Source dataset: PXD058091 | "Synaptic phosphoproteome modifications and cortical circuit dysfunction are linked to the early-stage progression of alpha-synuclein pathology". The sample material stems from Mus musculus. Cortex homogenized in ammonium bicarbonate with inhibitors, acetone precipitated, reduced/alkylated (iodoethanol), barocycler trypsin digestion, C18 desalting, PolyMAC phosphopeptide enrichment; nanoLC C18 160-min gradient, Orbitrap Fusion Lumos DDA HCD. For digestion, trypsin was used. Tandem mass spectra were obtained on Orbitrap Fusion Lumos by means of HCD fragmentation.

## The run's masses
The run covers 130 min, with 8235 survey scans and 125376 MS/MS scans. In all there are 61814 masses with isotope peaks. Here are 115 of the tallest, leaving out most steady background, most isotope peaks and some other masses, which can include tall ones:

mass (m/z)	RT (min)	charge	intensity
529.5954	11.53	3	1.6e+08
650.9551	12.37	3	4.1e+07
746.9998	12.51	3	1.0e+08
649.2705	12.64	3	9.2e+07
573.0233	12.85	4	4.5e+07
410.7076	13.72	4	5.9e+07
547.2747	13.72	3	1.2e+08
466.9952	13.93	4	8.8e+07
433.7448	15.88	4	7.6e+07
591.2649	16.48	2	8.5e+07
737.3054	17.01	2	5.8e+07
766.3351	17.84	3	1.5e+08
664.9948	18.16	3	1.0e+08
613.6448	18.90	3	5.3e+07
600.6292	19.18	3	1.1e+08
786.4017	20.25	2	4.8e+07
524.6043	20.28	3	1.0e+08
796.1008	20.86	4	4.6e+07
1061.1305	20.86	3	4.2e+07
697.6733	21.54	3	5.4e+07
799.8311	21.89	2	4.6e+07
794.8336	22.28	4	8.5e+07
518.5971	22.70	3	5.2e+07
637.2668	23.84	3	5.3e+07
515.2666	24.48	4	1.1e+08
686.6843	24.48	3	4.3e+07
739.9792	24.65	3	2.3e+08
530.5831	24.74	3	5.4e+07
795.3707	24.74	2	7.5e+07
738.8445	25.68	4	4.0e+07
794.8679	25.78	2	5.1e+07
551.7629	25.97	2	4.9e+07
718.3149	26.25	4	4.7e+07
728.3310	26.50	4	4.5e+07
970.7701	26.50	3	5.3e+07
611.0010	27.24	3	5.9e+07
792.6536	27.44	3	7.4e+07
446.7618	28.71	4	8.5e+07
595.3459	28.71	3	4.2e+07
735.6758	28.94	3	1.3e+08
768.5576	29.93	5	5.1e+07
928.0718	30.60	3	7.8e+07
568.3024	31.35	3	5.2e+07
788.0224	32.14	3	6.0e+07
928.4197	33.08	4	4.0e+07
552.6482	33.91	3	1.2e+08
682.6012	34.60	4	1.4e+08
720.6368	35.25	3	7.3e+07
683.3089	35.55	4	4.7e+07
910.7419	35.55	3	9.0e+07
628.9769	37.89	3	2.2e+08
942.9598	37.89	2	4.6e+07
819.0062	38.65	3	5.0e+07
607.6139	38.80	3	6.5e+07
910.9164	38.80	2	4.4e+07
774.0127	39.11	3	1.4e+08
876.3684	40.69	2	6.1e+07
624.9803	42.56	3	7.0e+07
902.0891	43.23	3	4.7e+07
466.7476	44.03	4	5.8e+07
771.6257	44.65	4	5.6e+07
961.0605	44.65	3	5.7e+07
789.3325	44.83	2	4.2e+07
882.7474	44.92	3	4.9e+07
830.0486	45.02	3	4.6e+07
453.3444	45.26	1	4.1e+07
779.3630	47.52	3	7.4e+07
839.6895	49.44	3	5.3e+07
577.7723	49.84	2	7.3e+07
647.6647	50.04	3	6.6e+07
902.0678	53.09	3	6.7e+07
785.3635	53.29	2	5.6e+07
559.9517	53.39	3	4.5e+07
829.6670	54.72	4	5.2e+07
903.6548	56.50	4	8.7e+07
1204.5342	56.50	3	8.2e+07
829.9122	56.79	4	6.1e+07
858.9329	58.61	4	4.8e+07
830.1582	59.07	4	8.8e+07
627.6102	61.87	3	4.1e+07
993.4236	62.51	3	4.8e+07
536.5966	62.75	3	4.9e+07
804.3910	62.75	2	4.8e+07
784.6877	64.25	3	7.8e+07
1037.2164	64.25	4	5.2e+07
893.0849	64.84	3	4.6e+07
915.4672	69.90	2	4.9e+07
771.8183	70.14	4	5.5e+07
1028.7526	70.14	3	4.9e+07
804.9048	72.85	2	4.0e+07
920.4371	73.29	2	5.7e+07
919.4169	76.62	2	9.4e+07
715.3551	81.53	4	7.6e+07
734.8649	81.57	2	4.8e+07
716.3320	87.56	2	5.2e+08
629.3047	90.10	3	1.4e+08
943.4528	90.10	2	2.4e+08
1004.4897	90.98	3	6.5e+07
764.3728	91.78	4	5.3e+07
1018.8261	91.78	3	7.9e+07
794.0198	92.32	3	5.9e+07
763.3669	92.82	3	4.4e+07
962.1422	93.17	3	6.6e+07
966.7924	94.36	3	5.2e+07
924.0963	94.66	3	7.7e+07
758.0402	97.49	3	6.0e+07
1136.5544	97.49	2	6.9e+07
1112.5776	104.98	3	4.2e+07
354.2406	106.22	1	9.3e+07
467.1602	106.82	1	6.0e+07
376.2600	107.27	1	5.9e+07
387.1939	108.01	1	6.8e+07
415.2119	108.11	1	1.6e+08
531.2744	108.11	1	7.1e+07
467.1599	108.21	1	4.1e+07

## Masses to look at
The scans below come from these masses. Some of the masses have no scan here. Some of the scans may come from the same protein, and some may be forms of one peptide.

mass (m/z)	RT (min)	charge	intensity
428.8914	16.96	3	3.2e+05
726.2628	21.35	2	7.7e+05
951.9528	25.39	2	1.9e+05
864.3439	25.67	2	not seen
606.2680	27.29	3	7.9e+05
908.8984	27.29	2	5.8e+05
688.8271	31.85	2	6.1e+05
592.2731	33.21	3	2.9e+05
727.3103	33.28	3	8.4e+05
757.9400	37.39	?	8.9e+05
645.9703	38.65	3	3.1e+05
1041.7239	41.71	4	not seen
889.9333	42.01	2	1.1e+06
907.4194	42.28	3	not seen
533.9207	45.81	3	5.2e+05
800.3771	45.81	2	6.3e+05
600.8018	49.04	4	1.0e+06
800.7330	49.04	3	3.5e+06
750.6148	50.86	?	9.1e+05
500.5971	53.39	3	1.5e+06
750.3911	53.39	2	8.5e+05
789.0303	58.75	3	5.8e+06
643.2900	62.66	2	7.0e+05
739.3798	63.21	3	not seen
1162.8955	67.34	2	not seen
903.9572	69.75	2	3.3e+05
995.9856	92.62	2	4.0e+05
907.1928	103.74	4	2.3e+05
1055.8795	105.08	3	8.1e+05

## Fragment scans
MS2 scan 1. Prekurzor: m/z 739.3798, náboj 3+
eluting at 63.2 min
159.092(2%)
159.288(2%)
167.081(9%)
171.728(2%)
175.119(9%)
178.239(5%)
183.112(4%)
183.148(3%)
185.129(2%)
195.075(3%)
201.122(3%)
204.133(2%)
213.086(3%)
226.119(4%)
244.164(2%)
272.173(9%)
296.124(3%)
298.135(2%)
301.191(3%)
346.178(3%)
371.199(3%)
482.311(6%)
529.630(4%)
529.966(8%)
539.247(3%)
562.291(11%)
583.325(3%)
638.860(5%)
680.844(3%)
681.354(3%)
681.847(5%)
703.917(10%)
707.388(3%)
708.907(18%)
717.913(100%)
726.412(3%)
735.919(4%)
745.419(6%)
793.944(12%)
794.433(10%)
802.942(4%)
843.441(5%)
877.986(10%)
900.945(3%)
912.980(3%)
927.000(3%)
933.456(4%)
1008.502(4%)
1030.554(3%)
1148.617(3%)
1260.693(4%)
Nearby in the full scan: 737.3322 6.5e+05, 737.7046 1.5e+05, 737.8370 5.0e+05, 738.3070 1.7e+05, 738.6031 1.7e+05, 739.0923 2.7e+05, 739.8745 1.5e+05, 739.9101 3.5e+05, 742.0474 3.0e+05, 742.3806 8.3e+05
Match: VTYPAPPQVPPTRYS[Phospho]PIPR
Estimated confidence: 90%
Alternatives: VTYPAPPQVPPT[Phospho]RYSPIPR [5%]
Annotated peaks for the first candidate:
175.119  y(1)
183.112  b(2)-H2O
201.122  b(2)
272.173  y(2)
346.178  b(3)-H2O
482.311  y(4)
583.325  y(10)-H3PO4^2
681.847  y(11)^2
745.419  y(13)-H3PO4^2
793.944  y(14)-H3PO4^2
877.986  y(16)-H3PO4^2
1008.502  y(17)^2

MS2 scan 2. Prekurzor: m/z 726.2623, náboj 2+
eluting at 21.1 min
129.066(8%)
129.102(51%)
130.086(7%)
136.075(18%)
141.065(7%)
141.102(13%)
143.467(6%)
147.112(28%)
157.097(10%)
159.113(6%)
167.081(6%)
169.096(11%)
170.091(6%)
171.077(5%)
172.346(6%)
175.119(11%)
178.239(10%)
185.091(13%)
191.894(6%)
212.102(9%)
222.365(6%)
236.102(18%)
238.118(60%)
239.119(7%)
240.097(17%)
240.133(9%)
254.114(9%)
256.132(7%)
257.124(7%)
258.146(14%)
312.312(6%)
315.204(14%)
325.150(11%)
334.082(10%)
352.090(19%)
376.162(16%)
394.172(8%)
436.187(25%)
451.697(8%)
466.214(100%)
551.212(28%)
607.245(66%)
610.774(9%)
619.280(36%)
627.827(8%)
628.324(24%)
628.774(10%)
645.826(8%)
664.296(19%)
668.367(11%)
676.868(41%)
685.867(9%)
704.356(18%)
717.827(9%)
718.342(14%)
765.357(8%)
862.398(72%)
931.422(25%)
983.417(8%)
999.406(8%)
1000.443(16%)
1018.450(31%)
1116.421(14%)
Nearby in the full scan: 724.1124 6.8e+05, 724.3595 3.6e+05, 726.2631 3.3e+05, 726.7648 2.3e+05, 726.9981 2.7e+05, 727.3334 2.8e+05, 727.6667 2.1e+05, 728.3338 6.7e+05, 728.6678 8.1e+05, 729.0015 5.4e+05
Match: S[Phospho]APSS[Phospho]PTLDC[Carbamidomethyl]EK
Estimated confidence: 99%
Alternatives: nothing close
Annotated peaks:
129.102  y(1)-H2O
130.086  y(1)-NH3
141.065  b(2)-H3PO4
141.102  int AP-CO
147.112  y(1)
157.097  int PS-CO
167.081  int PS-H2O
169.096  int AP
185.091  int PS
238.118  b(3)-H3PO4
258.146  y(2)-H2O
325.150  b(4)-H3PO4
334.082  int PSS[Phospho]-H2O
352.090  int PSS[Phospho]
436.187  y(3)
466.214  y(8)-H3PO4^2
551.212  y(4)
607.245  y(10)^2
664.296  y(5)
862.398  y(7)
931.422  y(8)-H3PO4
1018.450  y(9)-H3PO4
1116.421  y(9)

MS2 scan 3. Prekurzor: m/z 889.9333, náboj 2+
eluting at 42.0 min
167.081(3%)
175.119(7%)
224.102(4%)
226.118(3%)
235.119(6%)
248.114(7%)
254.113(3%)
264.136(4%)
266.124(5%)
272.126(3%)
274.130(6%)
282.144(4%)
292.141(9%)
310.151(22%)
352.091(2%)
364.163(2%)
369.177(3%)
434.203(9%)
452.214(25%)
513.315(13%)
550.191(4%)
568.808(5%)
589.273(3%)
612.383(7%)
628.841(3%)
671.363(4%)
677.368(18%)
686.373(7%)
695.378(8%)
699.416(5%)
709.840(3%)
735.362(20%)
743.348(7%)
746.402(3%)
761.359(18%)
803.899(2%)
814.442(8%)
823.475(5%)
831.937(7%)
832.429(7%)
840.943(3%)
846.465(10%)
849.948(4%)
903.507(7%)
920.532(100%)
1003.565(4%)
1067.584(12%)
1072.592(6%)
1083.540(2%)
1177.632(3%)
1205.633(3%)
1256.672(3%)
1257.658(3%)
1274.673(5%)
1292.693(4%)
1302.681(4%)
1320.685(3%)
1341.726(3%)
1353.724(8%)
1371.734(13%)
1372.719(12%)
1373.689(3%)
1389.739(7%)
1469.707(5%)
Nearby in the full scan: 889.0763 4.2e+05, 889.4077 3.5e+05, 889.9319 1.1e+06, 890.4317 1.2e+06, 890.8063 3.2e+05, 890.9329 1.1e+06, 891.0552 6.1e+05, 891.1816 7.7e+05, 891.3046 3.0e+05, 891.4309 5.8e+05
Match: ATHPPSST[Phospho]PPNPLLNR
Estimated confidence: 90%
Alternatives: ATHPPSS[Phospho]TPPNPLLNR [5%]
Annotated peaks for the first candidate:
175.119  y(1)
235.119  int HP
254.113  int PSS-H2O
264.136  int PPS-H2O
272.126  int PSS
282.144  int PPS
292.141  b(3)-H2O
310.151  b(3)
369.177  int PPSS
550.191  int PPSST[Phospho]
612.383  y(5)
686.373  y(13)-H3PO4^2
735.362  y(13)^2
761.359  b(8)-H3PO4
803.899  y(14)^2
823.475  y(7)
840.943  precursor-H3PO4^2
903.507  y(8)-NH3
920.532  y(8)
1003.565  y(9)-H3PO4
1083.540  y(9)-H2O
1177.632  y(11)-H3PO4
1274.673  y(12)-H3PO4
1371.734  y(13)-H3PO4
1469.707  y(13)

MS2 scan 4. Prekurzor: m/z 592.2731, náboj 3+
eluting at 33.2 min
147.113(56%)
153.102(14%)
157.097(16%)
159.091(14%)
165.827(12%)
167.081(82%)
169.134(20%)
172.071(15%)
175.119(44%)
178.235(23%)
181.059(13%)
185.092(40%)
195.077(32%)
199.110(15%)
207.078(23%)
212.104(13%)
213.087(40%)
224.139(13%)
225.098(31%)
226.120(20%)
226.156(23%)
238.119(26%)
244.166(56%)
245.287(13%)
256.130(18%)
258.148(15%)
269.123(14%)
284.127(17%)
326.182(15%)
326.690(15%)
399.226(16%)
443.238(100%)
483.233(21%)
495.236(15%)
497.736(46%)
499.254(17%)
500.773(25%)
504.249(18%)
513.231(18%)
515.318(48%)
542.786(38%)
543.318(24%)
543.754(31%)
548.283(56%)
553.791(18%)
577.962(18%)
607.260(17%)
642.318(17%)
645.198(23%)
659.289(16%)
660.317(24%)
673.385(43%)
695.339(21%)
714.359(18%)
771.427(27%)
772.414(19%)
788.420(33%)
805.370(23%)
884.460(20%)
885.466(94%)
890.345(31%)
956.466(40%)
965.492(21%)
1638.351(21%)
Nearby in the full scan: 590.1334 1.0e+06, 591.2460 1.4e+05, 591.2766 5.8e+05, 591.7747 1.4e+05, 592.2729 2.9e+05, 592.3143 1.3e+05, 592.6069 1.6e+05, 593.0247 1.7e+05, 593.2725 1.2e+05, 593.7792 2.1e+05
Match: SHSS[Phospho]PSLNPDASPVTAK
Estimated confidence: 55%
Alternatives: SHS[Phospho]SPSLNPDASPVTAK [20%]; SHSSPS[Phospho]LNPDASPVTAK [10%]; something unlisted [15%]
Annotated peaks for the first candidate:
147.113  y(1)
225.098  b(2)
238.119  int ASP-H2O
256.130  int ASP
443.238  y(9)^2
515.318  y(5)
548.283  y(11)-NH3^2
645.198  b(6)-H2O
673.385  y(7)
788.420  y(8)
885.466  y(9)
890.345  b(8)

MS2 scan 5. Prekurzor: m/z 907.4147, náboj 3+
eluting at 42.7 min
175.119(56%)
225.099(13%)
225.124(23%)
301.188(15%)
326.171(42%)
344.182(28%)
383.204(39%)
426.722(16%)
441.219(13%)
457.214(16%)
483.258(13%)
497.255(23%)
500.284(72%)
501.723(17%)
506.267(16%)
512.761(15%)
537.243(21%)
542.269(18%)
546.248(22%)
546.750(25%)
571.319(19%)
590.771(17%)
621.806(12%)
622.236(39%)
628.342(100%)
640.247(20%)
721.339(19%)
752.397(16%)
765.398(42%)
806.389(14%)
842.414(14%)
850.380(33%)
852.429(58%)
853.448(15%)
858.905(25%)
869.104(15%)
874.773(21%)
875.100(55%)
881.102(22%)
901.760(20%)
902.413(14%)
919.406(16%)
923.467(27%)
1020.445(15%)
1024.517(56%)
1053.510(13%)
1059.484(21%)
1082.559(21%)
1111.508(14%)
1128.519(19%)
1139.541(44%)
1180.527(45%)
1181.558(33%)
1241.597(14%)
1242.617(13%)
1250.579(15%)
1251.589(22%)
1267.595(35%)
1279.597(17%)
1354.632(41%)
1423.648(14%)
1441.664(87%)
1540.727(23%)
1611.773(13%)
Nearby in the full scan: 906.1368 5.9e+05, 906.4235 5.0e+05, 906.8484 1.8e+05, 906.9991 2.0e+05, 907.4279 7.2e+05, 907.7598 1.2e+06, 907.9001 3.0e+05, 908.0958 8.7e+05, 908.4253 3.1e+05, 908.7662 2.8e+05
Match: NNIKTGSS[Phospho]PNSVSSSPTNS[Phospho]AITQLR
Estimated confidence: 25%
Alternatives: NNIKTGSS[Phospho]PNSVSSSPT[Phospho]NSAITQLR [15%]; NNIKTGSS[Phospho]PNSVSSSPTNSAIT[Phospho]QLR [10%]; NNIKTGSS[Phospho]PNSVSSS[Phospho]PTNSAITQLR [10%]; something unlisted [40%]
Annotated peaks for the first candidate:
175.119  y(1)
441.219  b(9)-H3PO4^2
500.284  y(4)-NH3
542.269  y(9)^2
571.319  b(5)
628.342  b(6)
721.339  y(13)^2
765.398  y(15)-H3PO4^2
1250.579  y(11)-NH3
1251.589  y(11)-NH3+i
1267.595  y(11)
1354.632  y(12)
1423.648  y(13)-H2O
1441.664  y(13)
1540.727  y(14)

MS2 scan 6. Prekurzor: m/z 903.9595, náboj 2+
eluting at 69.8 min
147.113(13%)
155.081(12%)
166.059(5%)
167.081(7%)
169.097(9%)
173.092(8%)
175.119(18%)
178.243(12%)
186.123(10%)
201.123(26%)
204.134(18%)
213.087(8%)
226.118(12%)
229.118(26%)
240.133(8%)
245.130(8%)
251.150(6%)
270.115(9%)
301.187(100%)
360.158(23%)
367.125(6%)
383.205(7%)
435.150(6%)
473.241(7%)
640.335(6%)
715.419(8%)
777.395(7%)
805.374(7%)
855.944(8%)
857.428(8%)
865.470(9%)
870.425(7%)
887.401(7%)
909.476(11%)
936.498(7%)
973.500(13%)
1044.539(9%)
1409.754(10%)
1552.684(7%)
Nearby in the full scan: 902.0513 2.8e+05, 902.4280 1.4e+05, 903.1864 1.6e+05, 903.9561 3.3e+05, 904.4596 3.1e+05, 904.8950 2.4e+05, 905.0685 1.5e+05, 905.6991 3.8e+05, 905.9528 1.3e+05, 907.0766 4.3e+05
Match: DIMLATGKLS[Phospho]PDAIPGK
Estimated confidence: 80%
Alternatives: DIMLAT[Phospho]GKLSPDAIPGK [5%]
Annotated peaks for the first candidate:
147.113  y(1)
155.081  int PG
173.092  int AT
186.123  y(2)-H2O
201.123  a(2)
204.134  y(2)
213.087  int PD
229.118  b(2)
245.130  int IM
301.187  y(3)
360.158  b(3)
473.241  b(4)

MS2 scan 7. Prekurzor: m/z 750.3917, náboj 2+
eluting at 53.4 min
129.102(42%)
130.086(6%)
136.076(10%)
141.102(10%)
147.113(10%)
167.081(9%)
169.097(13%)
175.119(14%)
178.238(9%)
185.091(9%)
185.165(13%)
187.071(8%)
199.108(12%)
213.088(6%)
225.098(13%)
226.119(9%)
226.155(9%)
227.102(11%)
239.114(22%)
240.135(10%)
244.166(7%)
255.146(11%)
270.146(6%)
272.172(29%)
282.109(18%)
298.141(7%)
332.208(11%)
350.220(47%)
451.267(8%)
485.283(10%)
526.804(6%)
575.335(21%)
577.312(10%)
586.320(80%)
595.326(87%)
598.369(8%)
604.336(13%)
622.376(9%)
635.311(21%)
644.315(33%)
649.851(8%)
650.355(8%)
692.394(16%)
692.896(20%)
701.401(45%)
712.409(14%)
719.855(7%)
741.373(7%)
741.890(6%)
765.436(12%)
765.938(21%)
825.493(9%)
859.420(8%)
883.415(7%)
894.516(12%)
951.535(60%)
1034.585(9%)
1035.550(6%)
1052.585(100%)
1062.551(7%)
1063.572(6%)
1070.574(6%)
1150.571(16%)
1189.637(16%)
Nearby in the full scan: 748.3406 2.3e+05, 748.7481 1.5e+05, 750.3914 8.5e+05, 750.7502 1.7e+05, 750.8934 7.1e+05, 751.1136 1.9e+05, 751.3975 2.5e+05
Match: LVHTGS[Phospho]LNINVPR
Estimated confidence: 99%
Alternatives: nothing close
Annotated peaks:
175.119  y(1)
185.165  a(2)
239.114  int HT
255.146  y(2)-NH3
272.172  y(2)
332.208  b(3)-H2O
350.220  b(3)
451.267  b(4)
485.283  y(4)
577.312  b(6)-H3PO4
595.326  y(11)-H3PO4^2
598.369  y(5)
635.311  y(11)-H2O^2
644.315  y(11)^2
701.401  precursor-H3PO4^2
712.409  y(6)
825.493  y(7)
894.516  y(8)-H3PO4
951.535  y(9)-H3PO4
1052.585  y(10)-H3PO4
1150.571  y(10)
1189.637  y(11)-H3PO4

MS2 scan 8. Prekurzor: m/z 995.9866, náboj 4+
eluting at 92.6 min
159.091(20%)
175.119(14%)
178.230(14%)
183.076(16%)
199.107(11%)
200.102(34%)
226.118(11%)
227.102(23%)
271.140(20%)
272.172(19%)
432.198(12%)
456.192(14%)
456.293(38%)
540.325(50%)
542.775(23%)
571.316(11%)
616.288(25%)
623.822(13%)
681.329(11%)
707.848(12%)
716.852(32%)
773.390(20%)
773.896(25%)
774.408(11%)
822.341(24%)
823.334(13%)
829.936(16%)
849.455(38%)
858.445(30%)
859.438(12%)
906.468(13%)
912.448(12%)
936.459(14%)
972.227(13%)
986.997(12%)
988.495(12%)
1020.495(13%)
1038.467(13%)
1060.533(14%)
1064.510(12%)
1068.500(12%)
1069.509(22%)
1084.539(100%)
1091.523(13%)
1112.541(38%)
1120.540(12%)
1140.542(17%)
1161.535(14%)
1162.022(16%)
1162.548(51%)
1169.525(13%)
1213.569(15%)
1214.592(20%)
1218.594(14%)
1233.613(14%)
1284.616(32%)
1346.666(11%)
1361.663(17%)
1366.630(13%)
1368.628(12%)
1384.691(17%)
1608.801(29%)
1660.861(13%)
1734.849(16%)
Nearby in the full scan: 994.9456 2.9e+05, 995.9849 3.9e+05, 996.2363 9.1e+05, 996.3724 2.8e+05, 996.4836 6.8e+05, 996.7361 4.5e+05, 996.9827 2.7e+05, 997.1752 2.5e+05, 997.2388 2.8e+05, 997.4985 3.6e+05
Match: AQALRPPDGPGWDALLPSPAHGS[Phospho]PGAVAEPETWDLAPR as its M+1 isotope
Estimated confidence: 98%
Alternatives: nothing close
Annotated peaks:
159.091  imm. W
175.119  y(1)
183.076  b(2)-NH3
199.107  int EP-CO
200.102  b(2)
226.118  int PGA
227.102  int EP
271.140  b(3)
272.172  y(2)
456.293  y(4)
540.325  b(5)
542.775  y(9)^2
571.316  y(5)
623.822  b(12)^2
681.329  b(13)^2
707.848  b(14)-H2O^2
716.852  b(14)^2
773.390  b(15)^2
773.896  b(15)^2+i
829.936  b(16)^2
849.455  b(8)
858.445  y(7)
906.468  b(9)
936.459  y(18)-H3PO4^2
1020.495  y(20)-H3PO4^2
1084.539  y(9)
1112.541  y(22)-H3PO4^2
1161.535  y(22)^2
1213.569  y(10)
1214.592  b(25)-H3PO4^2
1284.616  y(11)
1361.663  b(13)
1608.801  y(15)
1734.849  y(17)-H3PO4

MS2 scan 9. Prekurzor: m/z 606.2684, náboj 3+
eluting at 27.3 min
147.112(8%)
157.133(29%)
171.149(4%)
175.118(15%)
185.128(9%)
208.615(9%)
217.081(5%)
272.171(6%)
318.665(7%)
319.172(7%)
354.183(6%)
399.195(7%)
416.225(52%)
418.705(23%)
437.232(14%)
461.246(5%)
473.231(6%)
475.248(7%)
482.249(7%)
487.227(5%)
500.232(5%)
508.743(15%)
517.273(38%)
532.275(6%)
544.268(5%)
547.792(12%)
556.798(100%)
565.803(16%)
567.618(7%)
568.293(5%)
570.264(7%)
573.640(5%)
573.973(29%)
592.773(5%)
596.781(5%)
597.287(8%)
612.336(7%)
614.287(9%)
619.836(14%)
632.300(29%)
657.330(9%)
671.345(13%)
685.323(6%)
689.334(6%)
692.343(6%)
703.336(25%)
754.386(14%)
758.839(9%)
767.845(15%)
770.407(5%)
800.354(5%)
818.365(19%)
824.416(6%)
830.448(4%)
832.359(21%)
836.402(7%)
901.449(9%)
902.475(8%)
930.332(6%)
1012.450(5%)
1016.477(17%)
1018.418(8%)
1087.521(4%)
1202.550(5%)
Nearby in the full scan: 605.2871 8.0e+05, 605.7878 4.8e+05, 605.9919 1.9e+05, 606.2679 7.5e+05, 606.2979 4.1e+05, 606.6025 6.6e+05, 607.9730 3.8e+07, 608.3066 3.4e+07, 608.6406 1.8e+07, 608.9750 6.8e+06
Match: ALSRQDT[Phospho]FDADTPGSR
Estimated confidence: 98%
Alternatives: nothing close
Annotated peaks:
157.133  a(2)
175.118  y(1)
185.128  b(2)
208.615  y(4)^2
217.081  int DT
319.172  y(3)
399.195  y(4)-NH3
416.225  y(4)
487.227  int SRQD
508.743  b(9)-H3PO4^2
517.273  y(5)
614.287  y(6)-H2O
632.300  y(6)
671.345  b(6)
685.323  y(7)-H2O
703.336  y(7)
754.386  b(7)-H3PO4
767.845  y(14)-H3PO4^2
800.354  y(8)-H2O
818.365  y(8)
901.449  b(8)-H3PO4
1016.477  b(9)-H3PO4
1087.521  b(10)-H3PO4
1202.550  b(11)-H3PO4

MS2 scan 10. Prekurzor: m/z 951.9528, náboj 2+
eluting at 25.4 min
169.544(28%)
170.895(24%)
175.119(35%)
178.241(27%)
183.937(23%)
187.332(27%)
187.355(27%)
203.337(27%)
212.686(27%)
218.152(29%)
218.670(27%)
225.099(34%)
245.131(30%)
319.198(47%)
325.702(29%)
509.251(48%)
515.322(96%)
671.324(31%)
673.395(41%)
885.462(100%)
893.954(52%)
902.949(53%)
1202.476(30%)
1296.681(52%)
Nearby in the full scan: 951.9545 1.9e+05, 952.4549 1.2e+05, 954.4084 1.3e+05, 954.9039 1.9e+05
Match: KSHSS[Phospho]PSLNPDASPVTAK
Estimated confidence: 70%
Alternatives: KS[Phospho]HSSPSLNPDASPVTAK [10%]; KSHS[Phospho]SPSLNPDASPVTAK [5%]
Annotated peaks for the first candidate:
218.152  y(2)
225.099  int SH
319.198  y(3)
509.251  b(5)-H3PO4
515.322  y(5)
673.395  y(7)
885.462  y(9)
902.949  precursor-H3PO4^2
1296.681  y(13)

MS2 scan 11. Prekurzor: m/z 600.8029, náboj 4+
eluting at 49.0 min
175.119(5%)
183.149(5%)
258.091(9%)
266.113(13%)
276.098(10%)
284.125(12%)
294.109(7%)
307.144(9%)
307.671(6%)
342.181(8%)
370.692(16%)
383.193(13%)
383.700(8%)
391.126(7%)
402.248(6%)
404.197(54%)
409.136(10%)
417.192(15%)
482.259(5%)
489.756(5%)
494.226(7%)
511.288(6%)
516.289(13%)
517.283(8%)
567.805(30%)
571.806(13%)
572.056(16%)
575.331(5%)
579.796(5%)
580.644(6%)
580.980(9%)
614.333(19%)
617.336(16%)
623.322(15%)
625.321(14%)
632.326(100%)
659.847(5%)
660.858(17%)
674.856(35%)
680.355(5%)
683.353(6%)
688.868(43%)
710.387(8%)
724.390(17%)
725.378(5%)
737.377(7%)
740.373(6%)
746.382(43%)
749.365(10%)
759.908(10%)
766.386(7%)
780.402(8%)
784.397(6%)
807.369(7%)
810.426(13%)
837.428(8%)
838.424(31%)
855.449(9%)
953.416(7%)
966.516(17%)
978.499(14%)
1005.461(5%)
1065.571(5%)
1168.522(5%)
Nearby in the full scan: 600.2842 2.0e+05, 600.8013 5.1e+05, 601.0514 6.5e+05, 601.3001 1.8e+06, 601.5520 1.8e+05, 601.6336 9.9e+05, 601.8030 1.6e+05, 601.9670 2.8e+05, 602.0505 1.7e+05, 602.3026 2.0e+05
Match: MERPGPGIKPGEVVATS[Phospho]PLPC[Carbamidomethyl]K
Estimated confidence: 99%
Alternatives: nothing close
Annotated peaks:
266.113  int PGE-H2O
284.125  int PGE
307.144  y(2)
307.671  y(5)^2
342.181  y(6)-H3PO4^2
383.193  int PGEV
404.197  y(3)
417.192  b(3)
482.259  int PGEVV
517.283  y(4)
614.333  y(5)
625.321  b(12)^2
674.856  b(13)^2
683.353  y(6)-H3PO4
724.390  b(14)^2
759.908  b(15)^2
784.397  y(7)-H3PO4
810.426  b(16)^2
838.424  b(8)
953.416  y(8)
966.516  b(9)

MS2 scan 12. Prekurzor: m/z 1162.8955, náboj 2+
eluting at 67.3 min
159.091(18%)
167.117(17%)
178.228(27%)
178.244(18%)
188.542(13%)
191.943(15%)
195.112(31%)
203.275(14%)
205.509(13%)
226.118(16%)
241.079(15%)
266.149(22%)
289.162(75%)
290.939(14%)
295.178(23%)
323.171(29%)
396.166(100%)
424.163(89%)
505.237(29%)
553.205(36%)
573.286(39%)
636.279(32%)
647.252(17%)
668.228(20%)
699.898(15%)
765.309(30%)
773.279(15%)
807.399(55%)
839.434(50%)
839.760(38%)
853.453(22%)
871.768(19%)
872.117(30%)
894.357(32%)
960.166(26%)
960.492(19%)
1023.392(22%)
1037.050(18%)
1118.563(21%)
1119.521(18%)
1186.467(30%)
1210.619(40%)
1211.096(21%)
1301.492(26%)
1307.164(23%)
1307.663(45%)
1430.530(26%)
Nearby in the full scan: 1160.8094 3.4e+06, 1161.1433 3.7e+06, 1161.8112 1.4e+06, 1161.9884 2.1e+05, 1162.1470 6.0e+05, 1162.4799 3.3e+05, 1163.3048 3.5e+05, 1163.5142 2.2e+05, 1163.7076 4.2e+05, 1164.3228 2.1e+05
Match: [Gln->pyro-Glu]-QGS[Phospho]WEDEEDYEEEMTDNR
Estimated confidence: 99%
Alternatives: nothing close
Annotated peaks:
159.091  imm. W
289.162  y(2)
424.163  b(4)-H3PO4
505.237  y(4)
553.205  b(5)-H3PO4
636.279  y(5)
668.228  b(6)-H3PO4
765.309  y(6)
894.357  y(7)
1023.392  y(8)
1186.467  y(9)
1301.492  y(10)
1430.530  y(11)

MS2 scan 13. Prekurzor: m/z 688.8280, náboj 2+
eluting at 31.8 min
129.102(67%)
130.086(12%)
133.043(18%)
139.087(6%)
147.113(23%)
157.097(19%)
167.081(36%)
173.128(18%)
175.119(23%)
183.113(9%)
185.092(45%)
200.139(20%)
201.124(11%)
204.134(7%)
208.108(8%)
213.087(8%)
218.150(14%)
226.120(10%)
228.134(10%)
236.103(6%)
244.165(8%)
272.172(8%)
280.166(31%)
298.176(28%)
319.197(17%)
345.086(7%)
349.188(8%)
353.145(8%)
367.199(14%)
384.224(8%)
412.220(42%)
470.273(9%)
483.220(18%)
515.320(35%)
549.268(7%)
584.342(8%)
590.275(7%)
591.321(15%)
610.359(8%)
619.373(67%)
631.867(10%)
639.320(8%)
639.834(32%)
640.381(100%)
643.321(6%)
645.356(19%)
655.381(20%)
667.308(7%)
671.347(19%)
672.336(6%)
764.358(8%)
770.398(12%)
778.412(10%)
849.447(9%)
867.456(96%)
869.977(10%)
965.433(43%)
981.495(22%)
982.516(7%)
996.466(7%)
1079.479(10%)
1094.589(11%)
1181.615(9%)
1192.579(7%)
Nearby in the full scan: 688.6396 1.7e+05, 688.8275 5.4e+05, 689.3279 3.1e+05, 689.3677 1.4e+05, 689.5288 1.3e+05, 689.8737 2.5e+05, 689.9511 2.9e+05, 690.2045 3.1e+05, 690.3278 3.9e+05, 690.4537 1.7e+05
Match: PSLNPDAS[Phospho]PVTAK
Estimated confidence: 99%
Alternatives: nothing close
Annotated peaks:
129.102  y(1)-H2O
130.086  y(1)-NH3
147.113  y(1)
157.097  a(2)
167.081  b(2)-H2O
185.092  b(2)
200.139  y(2)-H2O
201.124  y(2)-NH3
213.087  int PD
218.150  y(2)
228.134  int LN
280.166  b(3)-H2O
298.176  b(3)
319.197  y(3)
384.224  a(4)
412.220  b(4)
483.220  y(9)^2
515.320  y(5)
584.342  y(6)-H3PO4
639.834  precursor-H3PO4^2
655.381  y(7)-H3PO4
764.358  b(8)-H3PO4
770.398  y(8)-H3PO4
867.456  y(9)-H3PO4
965.433  y(9)
981.495  y(10)-H3PO4
1079.479  y(10)
1094.589  y(11)-H3PO4
1181.615  y(12)-H3PO4

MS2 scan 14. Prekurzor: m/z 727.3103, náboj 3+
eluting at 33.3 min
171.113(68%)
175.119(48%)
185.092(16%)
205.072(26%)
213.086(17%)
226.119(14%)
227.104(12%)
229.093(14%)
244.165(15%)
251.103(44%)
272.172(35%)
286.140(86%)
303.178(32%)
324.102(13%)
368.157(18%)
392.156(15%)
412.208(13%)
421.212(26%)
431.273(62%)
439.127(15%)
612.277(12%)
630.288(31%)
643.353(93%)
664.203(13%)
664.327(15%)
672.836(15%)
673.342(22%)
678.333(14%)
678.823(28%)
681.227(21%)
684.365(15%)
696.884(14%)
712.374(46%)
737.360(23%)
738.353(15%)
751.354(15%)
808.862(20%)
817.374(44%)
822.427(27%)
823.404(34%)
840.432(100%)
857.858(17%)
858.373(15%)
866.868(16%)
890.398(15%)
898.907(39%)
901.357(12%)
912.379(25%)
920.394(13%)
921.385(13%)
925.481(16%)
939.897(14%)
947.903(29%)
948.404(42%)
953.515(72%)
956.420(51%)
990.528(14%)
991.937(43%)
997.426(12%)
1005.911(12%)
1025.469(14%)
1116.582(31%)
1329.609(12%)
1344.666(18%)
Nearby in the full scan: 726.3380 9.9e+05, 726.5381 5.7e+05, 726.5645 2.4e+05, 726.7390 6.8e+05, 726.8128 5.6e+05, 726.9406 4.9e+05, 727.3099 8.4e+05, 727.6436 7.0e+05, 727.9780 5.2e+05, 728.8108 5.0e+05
Match: VADYC[Carbamidomethyl]ENNYIQS[Phospho]PDKQR
Estimated confidence: 99%
Alternatives: nothing close
Annotated peaks:
171.113  b(2)
175.119  y(1)
185.092  int PD-CO
213.086  int PD
229.093  int NN
286.140  b(3)
303.178  y(2)
324.102  int YC[Carbamidomethyl]
392.156  int NNY
431.273  y(3)
439.127  int DYC[Carbamidomethyl]
643.353  y(5)
672.836  y(11)-H3PO4^2
673.342  y(11)-H3PO4^2+i
712.374  y(6)-H3PO4
737.360  y(12)-H3PO4^2
817.374  y(13)-H3PO4^2
840.432  y(7)-H3PO4
857.858  y(13)-NH3^2
898.907  y(14)-H3PO4^2
920.394  y(7)-H2O
921.385  y(7)-NH3
947.903  y(14)^2
948.404  y(14)^2+i
953.515  y(8)-H3PO4
956.420  y(15)-H3PO4^2
991.937  y(16)-H3PO4^2
1116.582  y(9)-H3PO4
1344.666  y(11)-H3PO4

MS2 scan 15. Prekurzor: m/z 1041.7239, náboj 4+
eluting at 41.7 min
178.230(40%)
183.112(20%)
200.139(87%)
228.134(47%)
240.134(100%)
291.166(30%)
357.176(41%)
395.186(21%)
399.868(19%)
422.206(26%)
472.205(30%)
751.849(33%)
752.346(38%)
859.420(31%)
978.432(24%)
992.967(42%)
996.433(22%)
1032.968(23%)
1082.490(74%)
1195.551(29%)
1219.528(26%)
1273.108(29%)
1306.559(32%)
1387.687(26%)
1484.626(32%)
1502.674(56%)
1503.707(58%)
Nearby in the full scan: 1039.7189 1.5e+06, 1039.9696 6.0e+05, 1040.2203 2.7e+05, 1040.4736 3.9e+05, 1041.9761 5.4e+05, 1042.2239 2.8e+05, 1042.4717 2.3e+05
Match: NIEKPTGTDPAGRDS[Phospho]PIQSC[Carbamidomethyl]QDLTPVSHSQSETQMGSK
Estimated confidence: 25%
Alternatives: NIEKPTGTDPAGRDSPIQSC[Carbamidomethyl]QDLT[Phospho]PVSHSQSETQMGSK [10%]; NIEKPTGT[Phospho]DPAGRDSPIQSC[Carbamidomethyl]QDLTPVSHSQSETQMGSK [5%]; NIEKPT[Phospho]GTDPAGRDSPIQSC[Carbamidomethyl]QDLTPVSHSQSETQMGSK [5%]; something unlisted [55%]
Annotated peaks for the first candidate:
200.139  a(2)
228.134  b(2)
291.166  y(3)
357.176  b(3)
422.206  y(4)
472.205  int PTGTD
751.849  y(14)^2
752.346  y(14)^2+i
978.432  y(9)-NH3
1082.490  y(10)
1219.528  y(11)
1273.108  y(23)^2
1306.559  y(12)
1502.674  y(14)

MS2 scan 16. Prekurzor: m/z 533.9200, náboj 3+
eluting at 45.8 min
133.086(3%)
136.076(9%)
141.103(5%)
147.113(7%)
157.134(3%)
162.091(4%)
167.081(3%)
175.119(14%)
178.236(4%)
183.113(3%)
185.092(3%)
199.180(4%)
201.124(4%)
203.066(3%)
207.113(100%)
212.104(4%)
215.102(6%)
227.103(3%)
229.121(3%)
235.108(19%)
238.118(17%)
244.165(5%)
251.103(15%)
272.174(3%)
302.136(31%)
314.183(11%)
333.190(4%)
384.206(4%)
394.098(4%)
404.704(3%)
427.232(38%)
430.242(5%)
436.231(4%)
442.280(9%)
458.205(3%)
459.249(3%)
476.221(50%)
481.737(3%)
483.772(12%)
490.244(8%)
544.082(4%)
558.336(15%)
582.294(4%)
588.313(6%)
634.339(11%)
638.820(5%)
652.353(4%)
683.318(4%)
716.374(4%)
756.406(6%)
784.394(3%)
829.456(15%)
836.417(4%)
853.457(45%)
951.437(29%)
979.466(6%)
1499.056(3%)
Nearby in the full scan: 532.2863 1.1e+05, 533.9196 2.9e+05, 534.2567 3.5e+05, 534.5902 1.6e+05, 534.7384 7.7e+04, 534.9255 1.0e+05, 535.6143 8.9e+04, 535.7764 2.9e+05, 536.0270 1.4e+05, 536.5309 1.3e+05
Match: SFSDVLPES[Phospho]PKSAR
Estimated confidence: 99%
Alternatives: nothing close
Annotated peaks:
175.119  y(1)
203.066  int SD
207.113  a(2)
215.102  int DV
227.103  int PE
235.108  b(2)
302.136  int SDV
314.183  y(6)-H3PO4^2
333.190  y(3)
394.098  int PES[Phospho]
427.232  y(8)-H3PO4^2
476.221  y(8)^2
483.772  y(9)-H3PO4^2
558.336  y(5)
582.294  y(10)^2
634.339  y(12)-H3PO4^2
683.318  y(12)^2
756.406  y(7)-H3PO4
853.457  y(8)-H3PO4
951.437  y(8)

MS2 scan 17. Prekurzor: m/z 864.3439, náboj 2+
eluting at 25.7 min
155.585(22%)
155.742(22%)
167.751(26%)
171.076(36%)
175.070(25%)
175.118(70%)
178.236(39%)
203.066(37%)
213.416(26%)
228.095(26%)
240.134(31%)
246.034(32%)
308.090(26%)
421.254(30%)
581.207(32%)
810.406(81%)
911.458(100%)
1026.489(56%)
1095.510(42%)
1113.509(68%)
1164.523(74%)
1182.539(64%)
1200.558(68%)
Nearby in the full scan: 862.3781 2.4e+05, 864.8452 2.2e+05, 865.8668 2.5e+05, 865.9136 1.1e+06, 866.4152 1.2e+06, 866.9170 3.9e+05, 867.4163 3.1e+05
Match: SDGS[Phospho]TSSDTTSNSFVR
Estimated confidence: 50%
Alternatives: SDGSTS[Phospho]SDTTSNSFVR [20%]; SDGST[Phospho]SSDTTSNSFVR [15%]; SDGSTSS[Phospho]DTTSNSFVR [10%]
Annotated peaks for the first candidate:
175.070  a(2)
175.118  y(1)
203.066  b(2)
421.254  y(3)
810.406  y(7)
911.458  y(8)
1026.489  y(9)
1095.510  y(10)-H2O
1113.509  y(10)
1182.539  y(11)-H2O
1200.558  y(11)

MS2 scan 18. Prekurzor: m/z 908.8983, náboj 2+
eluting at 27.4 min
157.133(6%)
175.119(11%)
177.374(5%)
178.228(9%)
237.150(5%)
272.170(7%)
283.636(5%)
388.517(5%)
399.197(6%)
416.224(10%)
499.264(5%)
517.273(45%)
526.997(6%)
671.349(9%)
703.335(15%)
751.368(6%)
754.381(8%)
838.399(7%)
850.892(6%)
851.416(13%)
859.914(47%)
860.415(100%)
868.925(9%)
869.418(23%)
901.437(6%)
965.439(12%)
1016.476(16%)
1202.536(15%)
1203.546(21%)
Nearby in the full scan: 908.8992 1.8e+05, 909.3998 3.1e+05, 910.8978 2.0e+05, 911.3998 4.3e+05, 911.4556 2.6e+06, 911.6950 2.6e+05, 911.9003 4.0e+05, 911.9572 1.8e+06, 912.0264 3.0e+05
The same neutral mass as scan 9, at another charge and at about the same time. Recurring here: scan 9's b(6), y(1), y(4), y(5) and y(7).
Match: ALSRQDT[Phospho]FDADTPGSR
Estimated confidence: 85%
Alternatives: something unlisted [15%]
Annotated peaks:
157.133  a(2)
175.119  y(1)
399.197  y(4)-NH3
416.224  y(4)
499.264  y(5)-H2O
517.273  y(5)
671.349  b(6)
703.335  y(7)
754.381  b(7)-H3PO4
859.914  precursor-H3PO4^2
901.437  b(8)-H3PO4
965.439  y(9)
1016.476  b(9)-H3PO4
1202.536  b(11)-H3PO4
1203.546  b(11)-H3PO4+i

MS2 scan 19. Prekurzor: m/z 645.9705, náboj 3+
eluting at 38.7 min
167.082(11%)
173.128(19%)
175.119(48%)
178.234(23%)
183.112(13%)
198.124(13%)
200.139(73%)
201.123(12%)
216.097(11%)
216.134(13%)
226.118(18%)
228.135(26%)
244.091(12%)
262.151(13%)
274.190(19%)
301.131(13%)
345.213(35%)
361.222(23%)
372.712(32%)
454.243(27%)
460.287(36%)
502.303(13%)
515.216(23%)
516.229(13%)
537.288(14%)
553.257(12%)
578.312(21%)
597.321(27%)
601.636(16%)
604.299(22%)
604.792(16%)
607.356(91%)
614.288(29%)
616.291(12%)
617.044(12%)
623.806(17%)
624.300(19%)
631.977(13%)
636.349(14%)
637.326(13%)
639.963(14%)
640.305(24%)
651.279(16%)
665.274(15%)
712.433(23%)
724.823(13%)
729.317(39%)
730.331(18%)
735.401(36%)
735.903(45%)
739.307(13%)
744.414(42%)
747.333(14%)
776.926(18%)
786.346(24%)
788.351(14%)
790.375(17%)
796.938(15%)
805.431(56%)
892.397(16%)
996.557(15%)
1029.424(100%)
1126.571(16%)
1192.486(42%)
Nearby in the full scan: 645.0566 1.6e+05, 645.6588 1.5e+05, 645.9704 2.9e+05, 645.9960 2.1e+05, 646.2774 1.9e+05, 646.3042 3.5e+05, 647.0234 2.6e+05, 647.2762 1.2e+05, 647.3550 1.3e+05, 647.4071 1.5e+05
Match: RDNEVDGQDYHFVVSR
Estimated confidence: 99%
Alternatives: nothing close
Annotated peaks:
175.119  y(1)
216.097  int NE-CO
244.091  int NE
262.151  y(2)
301.131  int YH
361.222  y(3)
372.712  y(6)^2
454.243  y(7)^2
460.287  y(4)
515.216  b(4)
604.299  y(10)^2
607.356  y(5)
614.288  b(5)
639.963  precursor-H2O^3
665.274  b(11)^2
729.317  b(6)
744.414  y(6)
786.346  b(7)
788.351  b(13)^2
1029.424  b(9)
1192.486  b(10)

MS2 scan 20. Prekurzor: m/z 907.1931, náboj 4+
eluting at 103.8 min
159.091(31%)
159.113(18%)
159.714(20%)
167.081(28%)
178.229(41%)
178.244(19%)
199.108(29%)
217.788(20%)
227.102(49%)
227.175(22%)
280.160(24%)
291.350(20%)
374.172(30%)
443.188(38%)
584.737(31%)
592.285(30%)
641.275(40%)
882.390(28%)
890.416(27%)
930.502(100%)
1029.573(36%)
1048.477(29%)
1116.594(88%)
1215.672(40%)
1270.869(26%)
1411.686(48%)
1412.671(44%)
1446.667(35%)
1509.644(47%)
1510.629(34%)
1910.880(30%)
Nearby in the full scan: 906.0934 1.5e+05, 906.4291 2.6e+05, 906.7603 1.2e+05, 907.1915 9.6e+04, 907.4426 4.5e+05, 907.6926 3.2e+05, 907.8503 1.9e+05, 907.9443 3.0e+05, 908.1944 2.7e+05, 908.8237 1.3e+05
Match: TGSES[Phospho]SRPNTALLDPSSPEFSAVVSVGDWLQAIK
Estimated confidence: 15%
Alternatives: TGS[Phospho]ESSRPNTALLDPSSPEFSAVVSVGDWLQAIK [15%]; TGSESS[Phospho]RPNTALLDPSSPEFSAVVSVGDWLQAIK [15%]; T[Phospho]GSESSRPNTALLDPSSPEFSAVVSVGDWLQAIK [10%]; something unlisted [45%]
Annotated peaks for the first candidate:
159.091  imm. W
199.108  int PE-CO
227.102  int PE
227.175  int LL
374.172  int PEF
584.737  b(11)^2
592.285  b(12)-H3PO4^2
641.275  b(12)^2
890.416  b(18)-H3PO4^2
930.502  y(8)
1029.573  y(9)
1116.594  y(10)
1215.672  y(11)
1411.686  b(14)-H3PO4
1509.644  b(14)

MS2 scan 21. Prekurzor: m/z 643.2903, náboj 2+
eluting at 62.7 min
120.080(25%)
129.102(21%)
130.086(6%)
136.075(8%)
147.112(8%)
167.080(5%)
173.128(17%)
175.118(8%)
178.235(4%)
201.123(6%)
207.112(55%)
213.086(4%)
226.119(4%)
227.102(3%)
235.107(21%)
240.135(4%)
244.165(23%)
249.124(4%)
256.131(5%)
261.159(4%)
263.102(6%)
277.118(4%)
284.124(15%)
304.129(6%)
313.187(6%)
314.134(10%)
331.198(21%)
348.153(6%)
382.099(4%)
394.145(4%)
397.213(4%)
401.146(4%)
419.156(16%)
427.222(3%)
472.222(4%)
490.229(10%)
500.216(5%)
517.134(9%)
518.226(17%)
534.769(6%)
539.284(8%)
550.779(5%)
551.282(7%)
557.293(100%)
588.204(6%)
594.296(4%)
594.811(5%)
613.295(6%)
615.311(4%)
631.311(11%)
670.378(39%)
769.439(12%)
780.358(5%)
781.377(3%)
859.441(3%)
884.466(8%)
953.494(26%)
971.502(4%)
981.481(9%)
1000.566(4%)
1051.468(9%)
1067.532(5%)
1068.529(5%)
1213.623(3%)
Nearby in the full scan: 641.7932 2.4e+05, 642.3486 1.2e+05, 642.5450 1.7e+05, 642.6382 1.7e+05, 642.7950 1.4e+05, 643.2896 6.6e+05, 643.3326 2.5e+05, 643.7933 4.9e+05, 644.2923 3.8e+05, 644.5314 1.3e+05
Match: SFS[Phospho]DVLPESPK
Estimated confidence: 99%
Alternatives: nothing close
Annotated peaks:
120.080  imm. F
129.102  y(1)-H2O
130.086  y(1)-NH3
147.112  y(1)
207.112  a(2)
227.102  int PE
235.107  b(2)
244.165  y(2)
304.129  b(3)-H3PO4
313.187  y(3)-H2O
314.134  int PES
331.198  y(3)
382.099  int S[Phospho]DV
419.156  b(4)-H3PO4
517.134  b(4)
518.226  b(5)-H3PO4
539.284  y(5)-H2O
550.779  y(10)-H3PO4^2
557.293  y(5)
594.296  precursor-H3PO4^2
631.311  b(6)-H3PO4
670.378  y(6)
769.439  y(7)
884.466  y(8)
953.494  y(9)-H3PO4
1051.468  y(9)

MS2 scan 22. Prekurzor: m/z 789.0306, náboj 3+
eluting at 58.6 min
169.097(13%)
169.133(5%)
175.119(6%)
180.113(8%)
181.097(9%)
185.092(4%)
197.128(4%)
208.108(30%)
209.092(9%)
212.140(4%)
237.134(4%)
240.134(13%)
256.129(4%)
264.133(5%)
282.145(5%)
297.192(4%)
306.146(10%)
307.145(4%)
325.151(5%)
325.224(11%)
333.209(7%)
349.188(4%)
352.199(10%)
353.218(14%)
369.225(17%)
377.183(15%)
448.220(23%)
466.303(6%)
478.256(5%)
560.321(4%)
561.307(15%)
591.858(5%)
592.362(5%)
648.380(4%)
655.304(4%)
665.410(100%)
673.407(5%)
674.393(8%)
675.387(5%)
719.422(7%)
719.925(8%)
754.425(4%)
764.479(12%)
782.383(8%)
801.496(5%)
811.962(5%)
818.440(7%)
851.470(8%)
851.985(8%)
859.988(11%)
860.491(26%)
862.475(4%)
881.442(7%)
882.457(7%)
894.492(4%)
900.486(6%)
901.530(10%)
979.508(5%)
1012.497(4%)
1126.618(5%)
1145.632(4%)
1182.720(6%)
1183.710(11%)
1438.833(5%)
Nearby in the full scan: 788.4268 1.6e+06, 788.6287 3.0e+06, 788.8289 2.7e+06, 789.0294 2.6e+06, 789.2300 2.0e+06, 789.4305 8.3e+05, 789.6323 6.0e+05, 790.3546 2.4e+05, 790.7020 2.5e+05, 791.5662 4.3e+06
Match: no reliable match

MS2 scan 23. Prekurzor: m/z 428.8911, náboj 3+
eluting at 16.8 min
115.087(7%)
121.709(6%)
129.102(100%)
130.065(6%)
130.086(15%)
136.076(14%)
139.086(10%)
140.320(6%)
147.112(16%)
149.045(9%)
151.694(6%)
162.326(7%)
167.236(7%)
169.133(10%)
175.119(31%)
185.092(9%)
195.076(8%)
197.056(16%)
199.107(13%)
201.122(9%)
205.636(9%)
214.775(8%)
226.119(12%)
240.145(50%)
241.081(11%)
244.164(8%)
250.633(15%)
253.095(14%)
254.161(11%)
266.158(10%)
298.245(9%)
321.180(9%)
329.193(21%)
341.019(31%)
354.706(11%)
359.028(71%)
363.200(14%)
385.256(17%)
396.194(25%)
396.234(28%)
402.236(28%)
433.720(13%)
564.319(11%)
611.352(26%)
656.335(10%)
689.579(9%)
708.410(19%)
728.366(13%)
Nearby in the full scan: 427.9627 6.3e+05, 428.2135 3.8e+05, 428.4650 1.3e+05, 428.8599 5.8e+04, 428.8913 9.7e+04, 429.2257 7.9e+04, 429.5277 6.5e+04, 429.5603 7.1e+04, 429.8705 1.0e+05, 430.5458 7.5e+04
Match: RPRS[Phospho]PPEPLR
Estimated confidence: 85%
Alternatives: something unlisted [15%]
Annotated peaks:
175.119  y(1)
205.636  b(3)^2
240.145  b(4)-H3PO4^2
254.161  b(2)
354.706  y(6)^2
385.256  y(3)
396.234  precursor-H3PO4^3
611.352  y(5)
708.410  y(6)

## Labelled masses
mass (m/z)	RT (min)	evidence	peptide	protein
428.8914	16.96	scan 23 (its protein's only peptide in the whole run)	RPRS[Phospho]PPEPLR	Tmem200b (rests on one peptide)
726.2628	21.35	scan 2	S[Phospho]APSS[Phospho]PTLDC[Carbamidomethyl]EK	Ndel1
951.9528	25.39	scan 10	KSHSS[Phospho]PSLNPDASPVTAK (site uncertain)	Psd3
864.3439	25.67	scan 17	SDGS[Phospho]TSSDTTSNSFVR (site uncertain)	Cacnb1 (or a close relative)
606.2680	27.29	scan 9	ALSRQDT[Phospho]FDADTPGSR	Cacnb1
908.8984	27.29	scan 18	ALSRQDT[Phospho]FDADTPGSR	Cacnb1
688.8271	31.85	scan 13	PSLNPDAS[Phospho]PVTAK	Psd3
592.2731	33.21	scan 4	SHSS[Phospho]PSLNPDASPVTAK (site uncertain)	Psd3
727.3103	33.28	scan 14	VADYC[Carbamidomethyl]ENNYIQS[Phospho]PDKQR	Abi2
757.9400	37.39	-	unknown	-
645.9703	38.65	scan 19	RDNEVDGQDYHFVVSR	Dlg3
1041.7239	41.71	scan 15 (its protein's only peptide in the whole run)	NIEKPTGTDPAGRDS[Phospho]PIQSC[Carbamidomethyl]QDLTPVSHSQSETQMGSK (only a guess)	Dcc, if the peptide is right (rests on one peptide)
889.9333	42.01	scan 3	ATHPPSST[Phospho]PPNPLLNR (site uncertain)	Cacnb1
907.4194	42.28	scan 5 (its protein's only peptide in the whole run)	NNIKTGSS[Phospho]PNSVSSSPTNS[Phospho]AITQLR (only a guess)	Zeb2, if the peptide is right (rests on one peptide)
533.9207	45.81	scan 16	SFSDVLPES[Phospho]PKSAR	Garnl3
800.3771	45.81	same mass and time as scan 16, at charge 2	SFSDVLPES[Phospho]PKSAR	Garnl3
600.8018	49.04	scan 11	MERPGPGIKPGEVVATS[Phospho]PLPC[Carbamidomethyl]K	Isyna1
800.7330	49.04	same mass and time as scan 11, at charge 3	MERPGPGIKPGEVVATS[Phospho]PLPC[Carbamidomethyl]K	Isyna1
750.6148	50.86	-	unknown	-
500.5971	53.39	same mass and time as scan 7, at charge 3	LVHTGS[Phospho]LNINVPR	Pde4a
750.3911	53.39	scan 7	LVHTGS[Phospho]LNINVPR	Pde4a
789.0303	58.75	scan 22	unknown	-
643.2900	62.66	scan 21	SFS[Phospho]DVLPESPK	Garnl3
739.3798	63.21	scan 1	VTYPAPPQVPPTRYS[Phospho]PIPR (site uncertain)	Dlg3
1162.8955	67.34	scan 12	[Gln->pyro-Glu]-QGS[Phospho]WEDEEDYEEEMTDNR	Cacnb1
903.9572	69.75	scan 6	DIMLATGKLS[Phospho]PDAIPGK (site uncertain)	Fasn
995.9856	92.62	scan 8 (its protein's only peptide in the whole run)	AQALRPPDGPGWDALLPSPAHGS[Phospho]PGAVAEPETWDLAPR as its M+1 isotope	Tmem200b (rests on one peptide)
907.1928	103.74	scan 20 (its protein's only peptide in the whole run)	TGSES[Phospho]SRPNTALLDPSSPEFSAVVSVGDWLQAIK (only a guess)	Epha4, if the peptide is right (rests on one peptide)
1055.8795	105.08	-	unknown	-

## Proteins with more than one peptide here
- Scans 1 and 19: 2 peptides of Disks large homolog 3 (Dlg3, P70175). These scans cover residues 372-390 and 696-711 of its 849 residues.
- Scans 3, 9, 12, 17 and 18: 4 peptides of Voltage-dependent L-type calcium channel subunit beta-1 (Cacnb1, Q8R3Z5). These scans cover residues 41-56, 411-426, 493-508 and 545-562 of its 597 residues. 1 of the peptides could also come from a close relative.
- Scans 4, 10 and 13: 3 peptides of PH and SEC7 domain-containing protein 3 (Psd3, Q2PFD7). These scans cover residues 997-1014 of its 1037 residues.
- Scans 8 and 23: 2 peptides of Transmembrane protein 200B (Tmem200b, D3Z0P8). These scans cover residues 31-40 and 136-173 of its 284 residues.
- Scans 16 and 21: 2 peptides of GTPase-activating Rap/Ran-GAP domain-like protein 3 (Garnl3, Q3V0G7). These scans cover residues 447-460 of its 1038 residues.